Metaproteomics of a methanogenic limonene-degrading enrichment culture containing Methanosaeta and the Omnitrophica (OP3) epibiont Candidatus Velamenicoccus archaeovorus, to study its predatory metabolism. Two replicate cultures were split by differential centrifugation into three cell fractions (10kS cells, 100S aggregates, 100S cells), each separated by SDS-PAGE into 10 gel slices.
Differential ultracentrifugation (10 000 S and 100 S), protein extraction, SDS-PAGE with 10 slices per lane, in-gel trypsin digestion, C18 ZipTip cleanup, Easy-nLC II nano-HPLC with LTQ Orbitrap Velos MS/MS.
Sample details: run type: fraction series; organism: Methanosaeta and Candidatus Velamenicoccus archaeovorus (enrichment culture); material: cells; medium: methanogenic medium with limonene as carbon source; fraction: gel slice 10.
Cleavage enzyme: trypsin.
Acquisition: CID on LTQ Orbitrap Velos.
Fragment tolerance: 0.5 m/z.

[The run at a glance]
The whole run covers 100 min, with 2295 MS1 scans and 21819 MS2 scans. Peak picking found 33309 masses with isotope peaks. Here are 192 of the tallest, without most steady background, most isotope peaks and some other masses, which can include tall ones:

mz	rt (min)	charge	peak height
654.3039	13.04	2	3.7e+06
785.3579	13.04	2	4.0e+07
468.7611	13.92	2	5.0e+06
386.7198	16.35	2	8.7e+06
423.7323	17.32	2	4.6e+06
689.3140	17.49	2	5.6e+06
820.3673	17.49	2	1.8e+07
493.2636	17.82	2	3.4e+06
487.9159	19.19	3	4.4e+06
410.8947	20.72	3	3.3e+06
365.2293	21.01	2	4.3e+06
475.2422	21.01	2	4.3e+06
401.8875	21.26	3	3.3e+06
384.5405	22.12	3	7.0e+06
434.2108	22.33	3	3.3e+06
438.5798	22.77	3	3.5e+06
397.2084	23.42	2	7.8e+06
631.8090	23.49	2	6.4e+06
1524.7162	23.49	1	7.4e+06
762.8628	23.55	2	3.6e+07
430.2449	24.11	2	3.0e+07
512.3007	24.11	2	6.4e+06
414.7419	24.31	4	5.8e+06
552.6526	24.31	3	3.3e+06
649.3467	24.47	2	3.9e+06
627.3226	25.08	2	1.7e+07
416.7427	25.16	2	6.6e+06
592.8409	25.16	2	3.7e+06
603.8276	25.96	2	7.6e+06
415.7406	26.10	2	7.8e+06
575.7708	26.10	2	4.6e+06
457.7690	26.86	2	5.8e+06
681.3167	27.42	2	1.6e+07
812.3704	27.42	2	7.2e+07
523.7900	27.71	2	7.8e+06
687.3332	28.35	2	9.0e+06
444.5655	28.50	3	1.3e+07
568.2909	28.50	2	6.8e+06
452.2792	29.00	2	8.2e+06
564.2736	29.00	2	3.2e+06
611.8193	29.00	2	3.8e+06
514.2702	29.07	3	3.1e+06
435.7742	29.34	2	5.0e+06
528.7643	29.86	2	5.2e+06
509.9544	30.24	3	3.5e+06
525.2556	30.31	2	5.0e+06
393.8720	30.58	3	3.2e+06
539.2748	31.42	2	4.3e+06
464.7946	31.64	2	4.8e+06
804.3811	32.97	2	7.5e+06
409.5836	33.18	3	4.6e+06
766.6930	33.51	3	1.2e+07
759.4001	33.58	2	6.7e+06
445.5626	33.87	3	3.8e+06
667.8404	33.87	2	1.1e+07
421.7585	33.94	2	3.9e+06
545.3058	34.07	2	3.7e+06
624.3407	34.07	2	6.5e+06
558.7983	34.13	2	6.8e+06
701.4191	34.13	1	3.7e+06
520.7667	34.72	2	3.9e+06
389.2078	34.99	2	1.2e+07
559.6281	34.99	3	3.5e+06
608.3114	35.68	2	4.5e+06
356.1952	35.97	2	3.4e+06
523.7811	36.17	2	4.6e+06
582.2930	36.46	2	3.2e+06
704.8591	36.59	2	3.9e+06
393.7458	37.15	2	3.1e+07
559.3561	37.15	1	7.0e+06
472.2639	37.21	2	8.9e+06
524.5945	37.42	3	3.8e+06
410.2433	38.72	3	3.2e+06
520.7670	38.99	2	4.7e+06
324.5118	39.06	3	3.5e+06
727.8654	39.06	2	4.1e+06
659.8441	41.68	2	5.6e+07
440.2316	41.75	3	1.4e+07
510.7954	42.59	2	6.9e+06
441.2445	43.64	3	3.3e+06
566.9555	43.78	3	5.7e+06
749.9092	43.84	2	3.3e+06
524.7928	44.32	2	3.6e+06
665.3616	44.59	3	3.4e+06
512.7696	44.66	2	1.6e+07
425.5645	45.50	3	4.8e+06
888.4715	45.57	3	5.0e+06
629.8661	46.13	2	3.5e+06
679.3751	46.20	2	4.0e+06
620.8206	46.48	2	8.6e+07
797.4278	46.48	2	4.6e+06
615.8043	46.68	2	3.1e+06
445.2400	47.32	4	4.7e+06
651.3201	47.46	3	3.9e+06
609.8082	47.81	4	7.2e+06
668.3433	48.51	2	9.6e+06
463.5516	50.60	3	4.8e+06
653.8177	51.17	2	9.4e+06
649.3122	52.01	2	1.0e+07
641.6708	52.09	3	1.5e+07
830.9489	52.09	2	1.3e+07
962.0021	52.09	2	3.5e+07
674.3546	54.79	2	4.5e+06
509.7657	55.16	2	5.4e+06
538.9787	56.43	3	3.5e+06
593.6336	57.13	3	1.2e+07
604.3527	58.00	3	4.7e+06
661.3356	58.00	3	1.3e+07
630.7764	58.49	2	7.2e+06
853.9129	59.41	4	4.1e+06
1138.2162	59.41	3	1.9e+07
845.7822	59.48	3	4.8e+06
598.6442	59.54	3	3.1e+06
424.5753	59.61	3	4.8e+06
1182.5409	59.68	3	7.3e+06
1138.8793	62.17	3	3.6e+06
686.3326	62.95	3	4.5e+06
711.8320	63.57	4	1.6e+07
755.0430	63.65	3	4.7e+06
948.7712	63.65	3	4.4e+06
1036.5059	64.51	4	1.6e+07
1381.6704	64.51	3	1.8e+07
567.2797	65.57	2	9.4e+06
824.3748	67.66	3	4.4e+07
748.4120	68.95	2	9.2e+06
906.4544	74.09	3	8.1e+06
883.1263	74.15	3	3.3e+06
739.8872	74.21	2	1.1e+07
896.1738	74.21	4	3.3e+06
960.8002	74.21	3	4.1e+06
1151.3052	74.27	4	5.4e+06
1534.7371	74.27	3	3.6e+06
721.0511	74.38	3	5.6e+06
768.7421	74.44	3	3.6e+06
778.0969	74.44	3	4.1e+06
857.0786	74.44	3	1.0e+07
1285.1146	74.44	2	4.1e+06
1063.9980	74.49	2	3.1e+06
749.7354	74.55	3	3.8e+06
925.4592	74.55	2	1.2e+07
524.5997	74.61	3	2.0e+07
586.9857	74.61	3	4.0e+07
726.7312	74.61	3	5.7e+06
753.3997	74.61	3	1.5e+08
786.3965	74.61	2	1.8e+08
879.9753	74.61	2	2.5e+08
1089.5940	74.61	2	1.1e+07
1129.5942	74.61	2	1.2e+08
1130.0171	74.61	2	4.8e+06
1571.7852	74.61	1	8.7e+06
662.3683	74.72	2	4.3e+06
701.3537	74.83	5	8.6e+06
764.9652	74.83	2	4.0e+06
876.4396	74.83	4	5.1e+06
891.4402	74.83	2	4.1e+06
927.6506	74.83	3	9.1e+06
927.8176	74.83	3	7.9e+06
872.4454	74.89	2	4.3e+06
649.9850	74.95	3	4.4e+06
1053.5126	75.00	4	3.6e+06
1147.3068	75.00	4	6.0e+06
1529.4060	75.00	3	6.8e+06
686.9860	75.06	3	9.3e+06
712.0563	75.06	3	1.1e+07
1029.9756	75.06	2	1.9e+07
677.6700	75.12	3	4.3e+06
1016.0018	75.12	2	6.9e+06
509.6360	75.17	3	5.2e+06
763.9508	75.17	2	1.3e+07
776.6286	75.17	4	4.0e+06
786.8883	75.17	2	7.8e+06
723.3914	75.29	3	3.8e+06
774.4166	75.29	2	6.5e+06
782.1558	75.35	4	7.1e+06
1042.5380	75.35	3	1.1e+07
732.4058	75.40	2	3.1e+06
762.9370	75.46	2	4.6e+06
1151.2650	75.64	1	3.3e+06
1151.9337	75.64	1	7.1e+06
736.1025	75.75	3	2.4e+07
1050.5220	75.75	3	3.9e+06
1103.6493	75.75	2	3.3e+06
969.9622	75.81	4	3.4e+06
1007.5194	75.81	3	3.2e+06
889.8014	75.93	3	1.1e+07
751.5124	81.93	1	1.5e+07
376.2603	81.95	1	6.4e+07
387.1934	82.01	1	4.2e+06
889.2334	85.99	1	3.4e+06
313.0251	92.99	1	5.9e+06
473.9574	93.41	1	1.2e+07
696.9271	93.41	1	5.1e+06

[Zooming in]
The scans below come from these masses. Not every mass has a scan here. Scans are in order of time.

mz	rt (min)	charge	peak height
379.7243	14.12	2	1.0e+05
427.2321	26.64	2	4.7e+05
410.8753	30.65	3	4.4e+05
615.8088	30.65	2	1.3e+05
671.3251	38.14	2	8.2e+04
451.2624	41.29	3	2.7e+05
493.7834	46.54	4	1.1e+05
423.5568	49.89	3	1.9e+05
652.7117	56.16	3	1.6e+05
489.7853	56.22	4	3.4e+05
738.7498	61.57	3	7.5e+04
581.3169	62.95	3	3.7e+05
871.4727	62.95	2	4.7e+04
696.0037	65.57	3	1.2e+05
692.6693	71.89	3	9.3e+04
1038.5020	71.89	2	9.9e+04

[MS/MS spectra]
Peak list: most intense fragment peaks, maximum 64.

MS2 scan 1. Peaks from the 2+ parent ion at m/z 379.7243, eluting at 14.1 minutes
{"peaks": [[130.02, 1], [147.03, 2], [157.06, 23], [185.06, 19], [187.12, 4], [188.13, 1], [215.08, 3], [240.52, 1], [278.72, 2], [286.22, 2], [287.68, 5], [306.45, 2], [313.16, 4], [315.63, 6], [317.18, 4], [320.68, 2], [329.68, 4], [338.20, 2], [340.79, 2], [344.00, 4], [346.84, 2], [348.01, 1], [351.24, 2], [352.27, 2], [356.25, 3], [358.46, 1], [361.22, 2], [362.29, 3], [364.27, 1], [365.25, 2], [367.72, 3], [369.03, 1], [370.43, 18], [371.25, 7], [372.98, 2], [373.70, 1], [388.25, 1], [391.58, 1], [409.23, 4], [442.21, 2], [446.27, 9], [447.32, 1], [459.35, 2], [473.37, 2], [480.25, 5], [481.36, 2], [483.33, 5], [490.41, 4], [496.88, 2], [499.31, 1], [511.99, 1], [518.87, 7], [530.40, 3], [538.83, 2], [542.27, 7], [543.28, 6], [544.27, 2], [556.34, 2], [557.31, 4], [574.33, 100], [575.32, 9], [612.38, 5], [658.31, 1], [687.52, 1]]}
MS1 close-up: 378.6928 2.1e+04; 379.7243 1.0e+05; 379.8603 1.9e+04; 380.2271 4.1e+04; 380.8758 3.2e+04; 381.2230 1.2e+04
Proposed sequence: AIQEGIK
Assignment confidence: 0.98
Assignments:
y_1 +K 147.03
y_3 +GI 317.18
y_4 +E 446.27
y_5 +Q 574.33
y_5^2+ 287.68
b_2 +AI 185.06
b_3 +Q 313.16
b_6 +EGI 612.38
y_5-17 557.31
a_2 157.06
precursor-18^2+ 370.43
y_4 isotope 447.32
y_5 isotope 575.32

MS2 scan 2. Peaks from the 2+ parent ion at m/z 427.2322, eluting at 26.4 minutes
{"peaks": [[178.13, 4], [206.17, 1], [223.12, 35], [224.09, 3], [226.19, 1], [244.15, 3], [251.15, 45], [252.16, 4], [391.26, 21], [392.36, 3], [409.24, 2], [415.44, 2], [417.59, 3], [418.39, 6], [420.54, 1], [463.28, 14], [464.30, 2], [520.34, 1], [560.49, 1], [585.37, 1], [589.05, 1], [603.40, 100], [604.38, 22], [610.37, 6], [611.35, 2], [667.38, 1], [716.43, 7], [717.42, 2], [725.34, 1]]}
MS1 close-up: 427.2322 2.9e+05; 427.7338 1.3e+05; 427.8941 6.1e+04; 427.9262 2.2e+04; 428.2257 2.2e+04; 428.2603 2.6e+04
Proposed sequence: HIPDFPK
Assignment confidence: 0.98
Assignments:
y_2 +PK 244.15
y_3 +F 391.26
y_5 +PD 603.40
y_6 +I 716.43
b_2 +HI 251.15
b_4 +PD 463.28
b_5 +F 610.37
a_2 223.12
precursor-18^2+ 418.39
y_3 isotope 392.36
b_4 isotope 464.30
y_5 isotope 604.38
b_5 isotope 611.35
y_6 isotope 717.42

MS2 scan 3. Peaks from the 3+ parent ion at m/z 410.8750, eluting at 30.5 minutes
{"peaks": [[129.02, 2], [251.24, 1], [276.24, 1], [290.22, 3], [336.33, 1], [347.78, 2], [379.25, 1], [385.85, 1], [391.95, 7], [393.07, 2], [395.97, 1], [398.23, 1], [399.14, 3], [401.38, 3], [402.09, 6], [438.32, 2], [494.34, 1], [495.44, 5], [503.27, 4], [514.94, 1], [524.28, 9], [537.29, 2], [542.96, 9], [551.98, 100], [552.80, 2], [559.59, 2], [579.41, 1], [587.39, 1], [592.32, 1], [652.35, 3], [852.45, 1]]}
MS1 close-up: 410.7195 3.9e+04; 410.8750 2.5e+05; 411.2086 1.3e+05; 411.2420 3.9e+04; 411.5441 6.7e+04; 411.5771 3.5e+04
Proposed sequence: GAIHLSDENFK
Assignment confidence: 0.99
Assignments:
y_4 537.29
y_5 +D 652.35
y_7 +LS 852.45
y_8^2+ +H 495.44
y_9^2+ +I 551.98
y_10^3+ +A 391.95
b_6^2+ 290.22
b_10^2+ or y_9-18^2+ 542.96

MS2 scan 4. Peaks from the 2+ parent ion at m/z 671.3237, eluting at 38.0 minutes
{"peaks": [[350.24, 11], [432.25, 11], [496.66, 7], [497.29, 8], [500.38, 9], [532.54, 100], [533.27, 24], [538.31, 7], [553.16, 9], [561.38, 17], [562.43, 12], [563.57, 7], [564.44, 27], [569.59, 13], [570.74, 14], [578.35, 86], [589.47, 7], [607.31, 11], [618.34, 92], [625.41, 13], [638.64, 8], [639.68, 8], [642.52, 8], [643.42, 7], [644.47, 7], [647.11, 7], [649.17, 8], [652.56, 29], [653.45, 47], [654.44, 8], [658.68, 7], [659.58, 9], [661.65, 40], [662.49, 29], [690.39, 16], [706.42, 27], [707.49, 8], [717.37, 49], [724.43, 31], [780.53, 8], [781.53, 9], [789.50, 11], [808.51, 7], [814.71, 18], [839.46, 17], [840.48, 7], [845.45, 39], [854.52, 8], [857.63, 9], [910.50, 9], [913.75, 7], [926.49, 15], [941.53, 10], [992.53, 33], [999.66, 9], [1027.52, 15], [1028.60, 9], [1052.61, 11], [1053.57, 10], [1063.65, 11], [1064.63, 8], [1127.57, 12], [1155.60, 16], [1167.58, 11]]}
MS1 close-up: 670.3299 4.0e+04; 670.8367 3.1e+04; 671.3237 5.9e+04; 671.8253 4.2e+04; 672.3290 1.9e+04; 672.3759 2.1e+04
Proposed sequence: SVYFQVGEQER
Assignment confidence: 0.99
Assignments:
y_3 +QER 432.25
y_4 +E 561.38
y_5 +G 618.34
y_6 +V 717.37
y_7 +Q 845.45
y_8 +F 992.53
y_9 +Y 1155.60
y_9^2+ 578.35
b_3 +SVY 350.24
b_4 +F 497.29
b_5 +Q 625.41
b_6 +V 724.43
b_7 +G 781.53
b_8 +E 910.50
b_10 +QE 1167.58
b_5-18 607.31
b_6-18 706.42

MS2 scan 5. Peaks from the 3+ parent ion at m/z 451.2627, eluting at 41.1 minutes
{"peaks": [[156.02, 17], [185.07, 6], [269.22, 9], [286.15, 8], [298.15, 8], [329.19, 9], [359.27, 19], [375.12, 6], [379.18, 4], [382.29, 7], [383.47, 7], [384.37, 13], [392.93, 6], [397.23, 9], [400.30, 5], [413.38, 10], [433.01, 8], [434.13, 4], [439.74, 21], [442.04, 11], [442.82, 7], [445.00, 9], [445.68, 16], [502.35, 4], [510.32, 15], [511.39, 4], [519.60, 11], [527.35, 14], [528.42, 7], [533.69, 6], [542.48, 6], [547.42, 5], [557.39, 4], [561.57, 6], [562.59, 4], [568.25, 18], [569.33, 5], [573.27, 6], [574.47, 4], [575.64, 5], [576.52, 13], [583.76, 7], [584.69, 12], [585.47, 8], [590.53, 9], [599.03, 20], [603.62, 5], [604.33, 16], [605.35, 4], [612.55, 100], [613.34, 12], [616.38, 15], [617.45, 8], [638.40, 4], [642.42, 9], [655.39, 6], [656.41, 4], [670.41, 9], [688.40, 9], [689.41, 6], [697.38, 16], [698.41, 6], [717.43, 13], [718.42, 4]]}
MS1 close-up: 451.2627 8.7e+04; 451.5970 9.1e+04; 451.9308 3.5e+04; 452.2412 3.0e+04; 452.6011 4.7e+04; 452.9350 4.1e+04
Proposed sequence: KGEVIKEWIIH
Assignment confidence: 0.99
Assignments:
y_1 +H 156.02
y_2 +I 269.22
y_3 +I 382.29
y_4 +W 568.25
y_5 +E 697.38
y_6^2+ +K 413.38
y_8^2+ +VI 519.60
y_10^2+ +GE 612.55
b_5 527.35
b_6 +K 655.39
b_9^2+ +EWI 542.48
b_10^2+ +I 599.03
b_3-17 298.15
b_4-17 397.23
y_8-18^2+ or b_5-17 510.32
y_4 isotope 569.33
y_5 isotope 698.41

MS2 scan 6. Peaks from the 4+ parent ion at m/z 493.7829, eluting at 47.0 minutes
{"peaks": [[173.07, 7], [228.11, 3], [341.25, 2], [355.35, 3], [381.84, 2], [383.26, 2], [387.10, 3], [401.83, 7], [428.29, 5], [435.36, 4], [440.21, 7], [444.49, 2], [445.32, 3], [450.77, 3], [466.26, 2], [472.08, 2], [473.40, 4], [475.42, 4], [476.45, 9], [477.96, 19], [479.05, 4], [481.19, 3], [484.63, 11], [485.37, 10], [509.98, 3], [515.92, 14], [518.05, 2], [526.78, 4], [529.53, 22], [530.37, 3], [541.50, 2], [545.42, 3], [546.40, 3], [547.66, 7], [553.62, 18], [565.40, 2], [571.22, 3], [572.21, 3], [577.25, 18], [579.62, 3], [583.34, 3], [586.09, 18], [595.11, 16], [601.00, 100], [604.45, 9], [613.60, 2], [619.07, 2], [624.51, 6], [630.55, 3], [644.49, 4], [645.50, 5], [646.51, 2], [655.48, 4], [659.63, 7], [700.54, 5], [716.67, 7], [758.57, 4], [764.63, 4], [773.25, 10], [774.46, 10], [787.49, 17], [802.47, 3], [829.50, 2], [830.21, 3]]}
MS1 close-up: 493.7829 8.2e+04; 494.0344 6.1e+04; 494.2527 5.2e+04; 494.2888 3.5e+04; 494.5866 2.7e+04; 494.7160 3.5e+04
Proposed sequence: TAAAILNM[+15.9949]LSEKPEVLKK
Assignment confidence: 0.98
Assignments:
y_9^2+ 529.53
y_10^2+ +L 586.09
y_12^3+ +NM[+15.9949] 477.96
y_13^2+ +L 773.25
y_13^3+ 515.92
y_14^3+ +I 553.62
y_16^3+ +AA 601.00
b_2 +TA 173.07
b_5 +AAI 428.29
b_7 +LN 655.48
b_8 +M[+15.9949] 802.47
a_8 774.46

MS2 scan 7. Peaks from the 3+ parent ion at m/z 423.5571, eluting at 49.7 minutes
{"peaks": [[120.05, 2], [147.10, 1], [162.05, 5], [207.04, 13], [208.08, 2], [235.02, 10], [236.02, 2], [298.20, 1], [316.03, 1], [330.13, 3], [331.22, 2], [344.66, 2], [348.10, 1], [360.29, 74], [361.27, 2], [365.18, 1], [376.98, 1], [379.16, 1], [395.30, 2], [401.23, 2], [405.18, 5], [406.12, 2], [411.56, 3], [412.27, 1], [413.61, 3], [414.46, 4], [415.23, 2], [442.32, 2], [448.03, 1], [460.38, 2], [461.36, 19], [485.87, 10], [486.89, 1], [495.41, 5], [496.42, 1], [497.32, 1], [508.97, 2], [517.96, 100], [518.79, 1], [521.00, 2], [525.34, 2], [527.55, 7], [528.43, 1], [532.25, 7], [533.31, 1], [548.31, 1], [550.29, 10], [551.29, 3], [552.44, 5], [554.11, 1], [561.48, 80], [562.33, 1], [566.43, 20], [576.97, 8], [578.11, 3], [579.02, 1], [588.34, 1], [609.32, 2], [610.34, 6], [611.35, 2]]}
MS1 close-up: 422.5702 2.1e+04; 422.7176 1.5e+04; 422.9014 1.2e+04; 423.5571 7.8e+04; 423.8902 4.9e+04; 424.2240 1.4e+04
Proposed sequence: FSISDMKELAK
Assignment confidence: 0.99
Assignments:
y_4 460.38
y_6^2+ +MK 360.29
y_8^2+ +SD 461.36
y_9^2+ +I 517.96
y_10^2+ +S 561.48
b_2 +FS 235.02
b_5 +ISD 550.29
b_7^2+ +MK 405.18
b_3-18 330.13
b_5-18 532.25
a_2 207.04
b_5-18 isotope 533.31
b_5 isotope 551.29

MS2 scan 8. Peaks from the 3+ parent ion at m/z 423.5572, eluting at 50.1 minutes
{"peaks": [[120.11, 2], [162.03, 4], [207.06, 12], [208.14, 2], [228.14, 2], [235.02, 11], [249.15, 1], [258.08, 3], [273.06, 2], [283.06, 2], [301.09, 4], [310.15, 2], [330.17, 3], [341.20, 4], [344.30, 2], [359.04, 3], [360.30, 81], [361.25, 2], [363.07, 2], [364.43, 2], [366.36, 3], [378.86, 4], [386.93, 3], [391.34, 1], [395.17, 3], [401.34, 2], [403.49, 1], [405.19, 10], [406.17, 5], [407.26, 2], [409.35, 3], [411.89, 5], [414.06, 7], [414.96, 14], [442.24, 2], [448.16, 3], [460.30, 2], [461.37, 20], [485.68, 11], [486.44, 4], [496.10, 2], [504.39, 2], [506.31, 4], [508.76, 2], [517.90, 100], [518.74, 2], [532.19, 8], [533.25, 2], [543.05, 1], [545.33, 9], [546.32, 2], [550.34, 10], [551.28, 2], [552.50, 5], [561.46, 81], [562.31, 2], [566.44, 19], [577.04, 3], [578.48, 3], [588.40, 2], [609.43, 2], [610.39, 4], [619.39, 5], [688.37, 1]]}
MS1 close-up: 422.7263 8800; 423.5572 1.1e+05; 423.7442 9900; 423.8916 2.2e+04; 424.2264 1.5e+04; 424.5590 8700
The same precursor as scan 7 and at about the same time. The peaks in common include that scan's b_2, b_5, b_7^2+, y_6^2+, y_9^2+ and y_10^2+.
Proposed sequence: FSISDMKELAK
Assignment confidence: 0.99
Assignments:
y_6^2+ 360.30
y_9^2+ +ISD 517.90
y_10^2+ +S 561.46
b_2 +FS 235.02
b_5 +ISD 550.34
b_6^2+ +M 341.20
b_7^2+ +K 405.19
y_4-18 442.24
b_3-18 330.17
b_5-18 532.19
a_2 207.06
b_5-18 isotope 533.25
b_5 isotope 551.28

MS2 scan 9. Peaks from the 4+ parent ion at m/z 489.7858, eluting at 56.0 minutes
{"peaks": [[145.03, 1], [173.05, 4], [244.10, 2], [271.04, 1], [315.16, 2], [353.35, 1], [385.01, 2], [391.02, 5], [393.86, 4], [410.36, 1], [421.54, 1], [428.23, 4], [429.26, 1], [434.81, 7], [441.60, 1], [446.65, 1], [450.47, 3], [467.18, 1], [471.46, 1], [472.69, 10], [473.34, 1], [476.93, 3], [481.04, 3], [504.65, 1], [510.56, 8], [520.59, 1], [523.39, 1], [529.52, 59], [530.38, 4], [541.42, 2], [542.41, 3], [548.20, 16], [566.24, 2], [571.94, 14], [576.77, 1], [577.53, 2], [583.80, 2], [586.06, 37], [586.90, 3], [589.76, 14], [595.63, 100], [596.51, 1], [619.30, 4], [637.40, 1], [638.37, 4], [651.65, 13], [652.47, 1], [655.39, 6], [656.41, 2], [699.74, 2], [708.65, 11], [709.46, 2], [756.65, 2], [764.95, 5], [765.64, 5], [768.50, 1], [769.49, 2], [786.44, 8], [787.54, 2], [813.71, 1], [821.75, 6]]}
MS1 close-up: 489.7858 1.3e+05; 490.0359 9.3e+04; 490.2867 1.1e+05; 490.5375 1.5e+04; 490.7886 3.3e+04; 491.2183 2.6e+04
Relative to scan 6, this peptide measures about 15.99 Da lighter. Shared peaks include scan 6's b_2, b_5, b_7, y_9^2+ and y_10^2+. Moved by the same mass, divided by the ion's charge: scan 6's b_8 to 786.44, y_12^3+ to 472.69, y_13^2+ to 764.95, y_13^3+ to 510.56, y_14^3+ to 548.20.
Proposed sequence: TAAAILNMLSEKPEVLKK
Assignment confidence: 0.99
Assignments:
y_9^2+ 529.52
y_10^2+ +L 586.06
y_11^2+ +M 651.65
y_12^2+ +N 708.65
y_12^3+ 472.69
y_13^2+ +L 764.95
y_13^3+ 510.56
y_14^2+ +I 821.75
y_14^3+ 548.20
y_15^3+ +A 571.94
y_16^3+ +A 595.63
b_2 +TA 173.05
b_5 +AAI 428.23
b_7 +LN 655.39
b_8 +M 786.44
b_9^2+ +L 450.47
b_7-17 638.37
b_8-17 769.49
y_16-18^3+ or y_16-17^3+ 589.76
b_5 isotope 429.26
b_7 isotope 656.41
b_8 isotope 787.54

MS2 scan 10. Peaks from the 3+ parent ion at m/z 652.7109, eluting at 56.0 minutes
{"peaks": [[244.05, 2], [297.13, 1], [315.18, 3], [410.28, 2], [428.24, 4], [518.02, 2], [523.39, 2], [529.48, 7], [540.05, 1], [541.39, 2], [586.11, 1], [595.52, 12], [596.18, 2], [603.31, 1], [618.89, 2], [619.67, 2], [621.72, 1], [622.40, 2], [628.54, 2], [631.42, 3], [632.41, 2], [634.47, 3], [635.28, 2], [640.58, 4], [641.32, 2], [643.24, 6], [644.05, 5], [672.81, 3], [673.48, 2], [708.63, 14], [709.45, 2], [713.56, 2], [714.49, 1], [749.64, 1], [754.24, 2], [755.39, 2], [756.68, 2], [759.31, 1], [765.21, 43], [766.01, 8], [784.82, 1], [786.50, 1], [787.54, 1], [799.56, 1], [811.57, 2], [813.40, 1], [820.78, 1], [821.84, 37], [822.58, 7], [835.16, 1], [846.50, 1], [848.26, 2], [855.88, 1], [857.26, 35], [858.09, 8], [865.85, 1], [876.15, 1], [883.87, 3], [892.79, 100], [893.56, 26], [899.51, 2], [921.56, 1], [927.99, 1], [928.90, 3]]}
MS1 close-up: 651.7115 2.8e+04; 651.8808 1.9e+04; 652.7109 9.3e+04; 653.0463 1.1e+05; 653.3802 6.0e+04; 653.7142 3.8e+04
Same neutral mass as scan 9, at another charge and at about the same time. Recurring here: that scan's b_5, y_9^2+, y_12^2+, y_13^2+, y_14^2+ and y_16^3+.
Proposed sequence: TAAAILNMLSEKPEVLKK
Assignment confidence: 0.99
Assignments:
y_9^2+ 529.48
y_12^2+ +NML 708.63
y_13^2+ +L 765.21
y_14^2+ +I 821.84
y_15^2+ +A 857.26
y_16^2+ +A 892.79
y_16^3+ 595.52
b_3 +TAA 244.05
b_4 +A 315.18
b_5 +I 428.24
b_12^2+ 622.40

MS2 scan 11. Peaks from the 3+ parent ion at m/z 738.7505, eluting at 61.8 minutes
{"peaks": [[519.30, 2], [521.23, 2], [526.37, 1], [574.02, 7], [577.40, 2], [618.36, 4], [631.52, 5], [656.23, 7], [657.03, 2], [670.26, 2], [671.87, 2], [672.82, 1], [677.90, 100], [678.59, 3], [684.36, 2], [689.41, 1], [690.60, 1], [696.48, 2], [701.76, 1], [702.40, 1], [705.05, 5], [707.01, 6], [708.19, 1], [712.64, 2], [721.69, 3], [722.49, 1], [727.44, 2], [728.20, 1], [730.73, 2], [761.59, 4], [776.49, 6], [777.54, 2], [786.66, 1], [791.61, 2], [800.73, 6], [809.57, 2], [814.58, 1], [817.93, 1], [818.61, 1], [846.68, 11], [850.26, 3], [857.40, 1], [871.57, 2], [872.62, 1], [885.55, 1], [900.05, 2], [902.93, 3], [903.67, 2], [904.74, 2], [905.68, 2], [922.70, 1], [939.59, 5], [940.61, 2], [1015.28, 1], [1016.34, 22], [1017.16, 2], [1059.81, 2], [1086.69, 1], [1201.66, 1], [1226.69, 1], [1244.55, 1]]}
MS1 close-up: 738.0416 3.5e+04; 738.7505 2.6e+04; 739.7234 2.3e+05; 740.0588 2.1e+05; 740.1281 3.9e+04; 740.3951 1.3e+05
Proposed sequence: AKYTITLIPGDGIGPEVSLAAK
Assignment confidence: 0.60
Assignments:
y_14^2+ 656.23
b_6 678.59
b_8 +LI 904.74

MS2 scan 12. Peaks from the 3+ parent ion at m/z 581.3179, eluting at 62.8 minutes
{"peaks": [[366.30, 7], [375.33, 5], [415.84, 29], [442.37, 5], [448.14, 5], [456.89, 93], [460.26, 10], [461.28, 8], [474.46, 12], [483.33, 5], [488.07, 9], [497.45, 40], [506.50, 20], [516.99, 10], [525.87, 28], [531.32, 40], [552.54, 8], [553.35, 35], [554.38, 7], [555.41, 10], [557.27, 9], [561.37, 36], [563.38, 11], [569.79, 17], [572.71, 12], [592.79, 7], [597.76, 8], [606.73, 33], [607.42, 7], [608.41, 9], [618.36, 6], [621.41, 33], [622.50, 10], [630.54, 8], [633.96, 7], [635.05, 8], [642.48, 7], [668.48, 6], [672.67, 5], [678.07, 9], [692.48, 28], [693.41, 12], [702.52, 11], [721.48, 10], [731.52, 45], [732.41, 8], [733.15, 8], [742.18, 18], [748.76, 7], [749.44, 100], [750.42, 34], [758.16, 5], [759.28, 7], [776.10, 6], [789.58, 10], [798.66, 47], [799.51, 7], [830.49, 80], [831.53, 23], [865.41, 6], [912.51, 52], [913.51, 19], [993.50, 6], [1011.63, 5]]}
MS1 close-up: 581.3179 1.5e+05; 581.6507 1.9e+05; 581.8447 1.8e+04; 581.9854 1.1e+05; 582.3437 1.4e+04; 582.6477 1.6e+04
Proposed sequence: KSTAETIVYGAFDVIK
Assignment confidence: 0.99
Assignments:
y_4 474.46
y_5 +F 621.41
y_6 +A 692.48
y_7 +G 749.44
y_7^2+ 375.33
y_8 +Y 912.51
y_8^2+ 456.89
y_9 +V 1011.63
y_9^2+ 506.50
y_12^2+ +ETI 678.07
b_6 618.36
b_7 +I 731.52
b_8 +V 830.49
b_8^2+ 415.84
b_9^2+ +Y 497.45
b_10^2+ +G 525.87
b_11^2+ +A 561.37
b_12^2+ +F 635.05
b_14^2+ +DV 742.18
b_15^2+ +I 798.66
b_10-18^2+ 516.99
b_14-18^2+ 733.15
b_15-18^2+ 789.58
y_5 isotope 622.50
y_6 isotope 693.41
y_7 isotope 750.42
b_8 isotope 831.53
y_8 isotope 913.51

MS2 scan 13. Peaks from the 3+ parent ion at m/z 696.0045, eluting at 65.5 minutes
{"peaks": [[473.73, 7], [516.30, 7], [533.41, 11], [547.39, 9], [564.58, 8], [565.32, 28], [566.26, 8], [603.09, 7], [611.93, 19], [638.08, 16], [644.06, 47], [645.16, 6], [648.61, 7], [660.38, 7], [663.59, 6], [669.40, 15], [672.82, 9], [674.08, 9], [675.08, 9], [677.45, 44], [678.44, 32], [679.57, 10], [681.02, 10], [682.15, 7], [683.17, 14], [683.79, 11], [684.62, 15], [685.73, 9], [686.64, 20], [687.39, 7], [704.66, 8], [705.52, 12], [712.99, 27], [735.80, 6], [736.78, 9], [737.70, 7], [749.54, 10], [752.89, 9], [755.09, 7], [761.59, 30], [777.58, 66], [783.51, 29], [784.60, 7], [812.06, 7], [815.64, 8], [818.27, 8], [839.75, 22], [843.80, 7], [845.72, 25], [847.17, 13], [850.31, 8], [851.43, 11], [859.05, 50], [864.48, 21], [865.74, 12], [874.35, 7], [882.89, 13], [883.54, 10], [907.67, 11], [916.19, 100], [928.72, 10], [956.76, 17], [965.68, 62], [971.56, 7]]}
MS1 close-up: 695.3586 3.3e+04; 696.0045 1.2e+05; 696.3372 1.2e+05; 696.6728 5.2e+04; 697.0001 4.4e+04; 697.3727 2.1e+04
Proposed sequence: GVVNYEAGRFEDALNEFR
Assignment confidence: 0.99
Assignments:
y_4 565.32
y_6 +AL 749.54
y_7 +D 864.48
y_11^2+ 677.45
y_12^2+ +A 712.99
y_13^2+ +E 777.58
y_14^2+ +Y 859.05
y_15^2+ +N 916.19
y_16^2+ +V 965.68
y_16^3+ 644.06
b_5 533.41
b_9^2+ 473.73
b_11^2+ +FE 611.93
b_12^2+ +D 669.40
b_14^2+ +AL 761.59
b_16^2+ +NE 882.89
b_5-17 516.30
b_10^2+ or y_4-18 547.39
b_17^2+ or y_16-18^2+ 956.76
y_4 isotope 566.26

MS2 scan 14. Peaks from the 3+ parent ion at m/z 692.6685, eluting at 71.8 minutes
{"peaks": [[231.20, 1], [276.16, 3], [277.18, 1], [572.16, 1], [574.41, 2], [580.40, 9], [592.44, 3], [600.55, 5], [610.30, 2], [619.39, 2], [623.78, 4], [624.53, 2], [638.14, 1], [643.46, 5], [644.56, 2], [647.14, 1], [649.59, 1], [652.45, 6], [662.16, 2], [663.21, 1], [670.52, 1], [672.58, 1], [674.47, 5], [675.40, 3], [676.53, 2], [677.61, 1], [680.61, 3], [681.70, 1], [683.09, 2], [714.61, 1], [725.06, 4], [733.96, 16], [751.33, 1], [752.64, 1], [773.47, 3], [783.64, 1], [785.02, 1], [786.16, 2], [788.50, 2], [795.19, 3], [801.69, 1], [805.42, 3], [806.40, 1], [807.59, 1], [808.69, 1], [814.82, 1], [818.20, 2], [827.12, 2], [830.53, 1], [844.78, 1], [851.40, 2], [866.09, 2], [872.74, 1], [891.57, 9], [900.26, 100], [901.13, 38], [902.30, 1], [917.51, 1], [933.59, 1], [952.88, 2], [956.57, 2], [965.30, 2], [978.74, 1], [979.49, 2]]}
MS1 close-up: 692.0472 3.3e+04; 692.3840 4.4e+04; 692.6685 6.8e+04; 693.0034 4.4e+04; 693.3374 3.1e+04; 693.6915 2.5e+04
Proposed sequence: IYFSVYGSPEQWEETLK
Assignment confidence: 0.99
Assignments:
y_5 619.39
y_6 +W 805.42
y_9^2+ +PEQ 580.40
y_10^2+ +S 623.78
y_11^2+ +G 652.45
y_12^2+ +Y 733.96
y_14^2+ +SV 827.12
b_5 610.30
b_6 +Y 773.47
y_11-18^2+ 643.46
y_12-18^2+ 725.06
y_15-18^2+ 891.57
b_5-18 592.44
y_15^2+ or b_15-18^2+ 900.26
y_6 isotope 806.40

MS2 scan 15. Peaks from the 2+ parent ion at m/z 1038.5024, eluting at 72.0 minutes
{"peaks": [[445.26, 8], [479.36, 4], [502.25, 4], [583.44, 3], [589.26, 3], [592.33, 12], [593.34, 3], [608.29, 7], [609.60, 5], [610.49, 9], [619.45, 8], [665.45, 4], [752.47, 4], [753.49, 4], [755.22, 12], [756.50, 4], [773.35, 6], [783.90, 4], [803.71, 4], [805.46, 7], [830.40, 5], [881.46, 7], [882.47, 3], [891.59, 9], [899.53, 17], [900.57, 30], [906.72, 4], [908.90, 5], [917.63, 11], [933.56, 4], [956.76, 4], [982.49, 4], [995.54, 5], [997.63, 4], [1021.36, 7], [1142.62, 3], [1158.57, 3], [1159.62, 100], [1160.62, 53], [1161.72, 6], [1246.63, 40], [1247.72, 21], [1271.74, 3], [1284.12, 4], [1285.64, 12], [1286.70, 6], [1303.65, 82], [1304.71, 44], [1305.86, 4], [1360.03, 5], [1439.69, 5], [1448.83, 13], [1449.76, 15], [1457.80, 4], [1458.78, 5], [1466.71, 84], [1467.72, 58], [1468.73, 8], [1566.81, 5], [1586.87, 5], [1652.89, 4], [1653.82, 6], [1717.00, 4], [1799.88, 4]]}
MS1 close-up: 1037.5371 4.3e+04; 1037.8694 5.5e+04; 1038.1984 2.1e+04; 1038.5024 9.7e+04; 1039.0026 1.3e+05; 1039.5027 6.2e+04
Same neutral mass as scan 14, at another charge and at about the same time. Recurring here: scan 14's b_5, b_6, y_5 and y_6.
Proposed sequence: IYFSVYGSPEQWEETLK
Assignment confidence: 0.99
Assignments:
y_5 619.45
y_6 +W 805.46
y_7 +Q 933.56
y_9 +PE 1159.62
y_10 +S 1246.63
y_11 +G 1303.65
y_12 +Y 1466.71
y_14 +SV 1652.89
y_15^2+ +F 900.57
b_5 610.49
b_6 +Y 773.35
b_7 +G 830.40
b_8 +S 917.63
b_11 +PEQ 1271.74
b_12 +W 1457.80
b_13 +E 1586.87
y_9-17 1142.62
y_11-18 1285.64
y_12-18 1448.83
y_12-17 1449.76
y_15-18^2+ 891.59
b_5-18 592.33
b_8-18 899.53
b_12-18 1439.69
y_9 isotope 1160.62
y_10 isotope 1247.72
y_11 isotope 1304.71
y_12 isotope 1467.72

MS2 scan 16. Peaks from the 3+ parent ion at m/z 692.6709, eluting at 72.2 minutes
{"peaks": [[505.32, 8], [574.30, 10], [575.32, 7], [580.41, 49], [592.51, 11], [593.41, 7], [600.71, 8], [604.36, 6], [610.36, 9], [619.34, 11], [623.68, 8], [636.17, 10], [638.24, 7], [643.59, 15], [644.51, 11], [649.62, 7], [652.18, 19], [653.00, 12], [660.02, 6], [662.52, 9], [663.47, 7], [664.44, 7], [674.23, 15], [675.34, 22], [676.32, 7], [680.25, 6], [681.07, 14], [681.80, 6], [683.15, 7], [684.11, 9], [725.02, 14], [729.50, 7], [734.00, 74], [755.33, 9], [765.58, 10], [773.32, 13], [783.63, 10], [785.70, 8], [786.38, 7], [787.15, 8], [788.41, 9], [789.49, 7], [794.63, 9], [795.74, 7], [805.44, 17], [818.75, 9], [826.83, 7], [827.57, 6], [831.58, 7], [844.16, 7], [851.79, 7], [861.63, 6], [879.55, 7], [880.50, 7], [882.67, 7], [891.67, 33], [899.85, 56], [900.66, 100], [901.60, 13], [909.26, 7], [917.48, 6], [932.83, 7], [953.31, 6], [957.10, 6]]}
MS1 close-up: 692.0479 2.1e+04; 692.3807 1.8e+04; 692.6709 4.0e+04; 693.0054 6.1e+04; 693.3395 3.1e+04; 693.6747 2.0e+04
Same neutral mass as scan 15, in a different charge state and at about the same time. Shared peaks include that scan's b_5, b_6, b_8, y_5, y_6 and y_15^2+.
Proposed sequence: IYFSVYGSPEQWEETLK
Assignment confidence: 0.99
Assignments:
y_5 619.34
y_6 +W 805.44
y_9^2+ +PEQ 580.41
y_11^2+ +GS 652.18
y_12^2+ +Y 734.00
y_13^2+ +V 783.63
y_15^2+ +FS 900.66
b_5 610.36
b_6 +Y 773.32
b_8 +GS 917.48
y_6-17 788.41
y_15-18^2+ 891.67
b_6-18 755.33

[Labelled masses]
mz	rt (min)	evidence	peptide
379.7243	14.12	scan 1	AIQEGIK
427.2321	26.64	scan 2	HIPDFPK
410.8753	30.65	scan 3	GAIHLSDENFK
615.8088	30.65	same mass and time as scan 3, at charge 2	GAIHLSDENFK
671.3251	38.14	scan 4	SVYFQVGEQER
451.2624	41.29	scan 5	KGEVIKEWIIH
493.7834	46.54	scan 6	TAAAILNM[+15.9949]LSEKPEVLKK
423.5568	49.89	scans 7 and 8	FSISDMKELAK
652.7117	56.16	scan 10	TAAAILNMLSEKPEVLKK
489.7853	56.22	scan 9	TAAAILNMLSEKPEVLKK
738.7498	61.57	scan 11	AKYTITLIPGDGIGPEVSLAAK (uncertain)
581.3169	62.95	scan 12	KSTAETIVYGAFDVIK
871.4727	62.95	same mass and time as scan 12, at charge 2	KSTAETIVYGAFDVIK
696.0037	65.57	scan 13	GVVNYEAGRFEDALNEFR
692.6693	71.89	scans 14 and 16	IYFSVYGSPEQWEETLK
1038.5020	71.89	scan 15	IYFSVYGSPEQWEETLK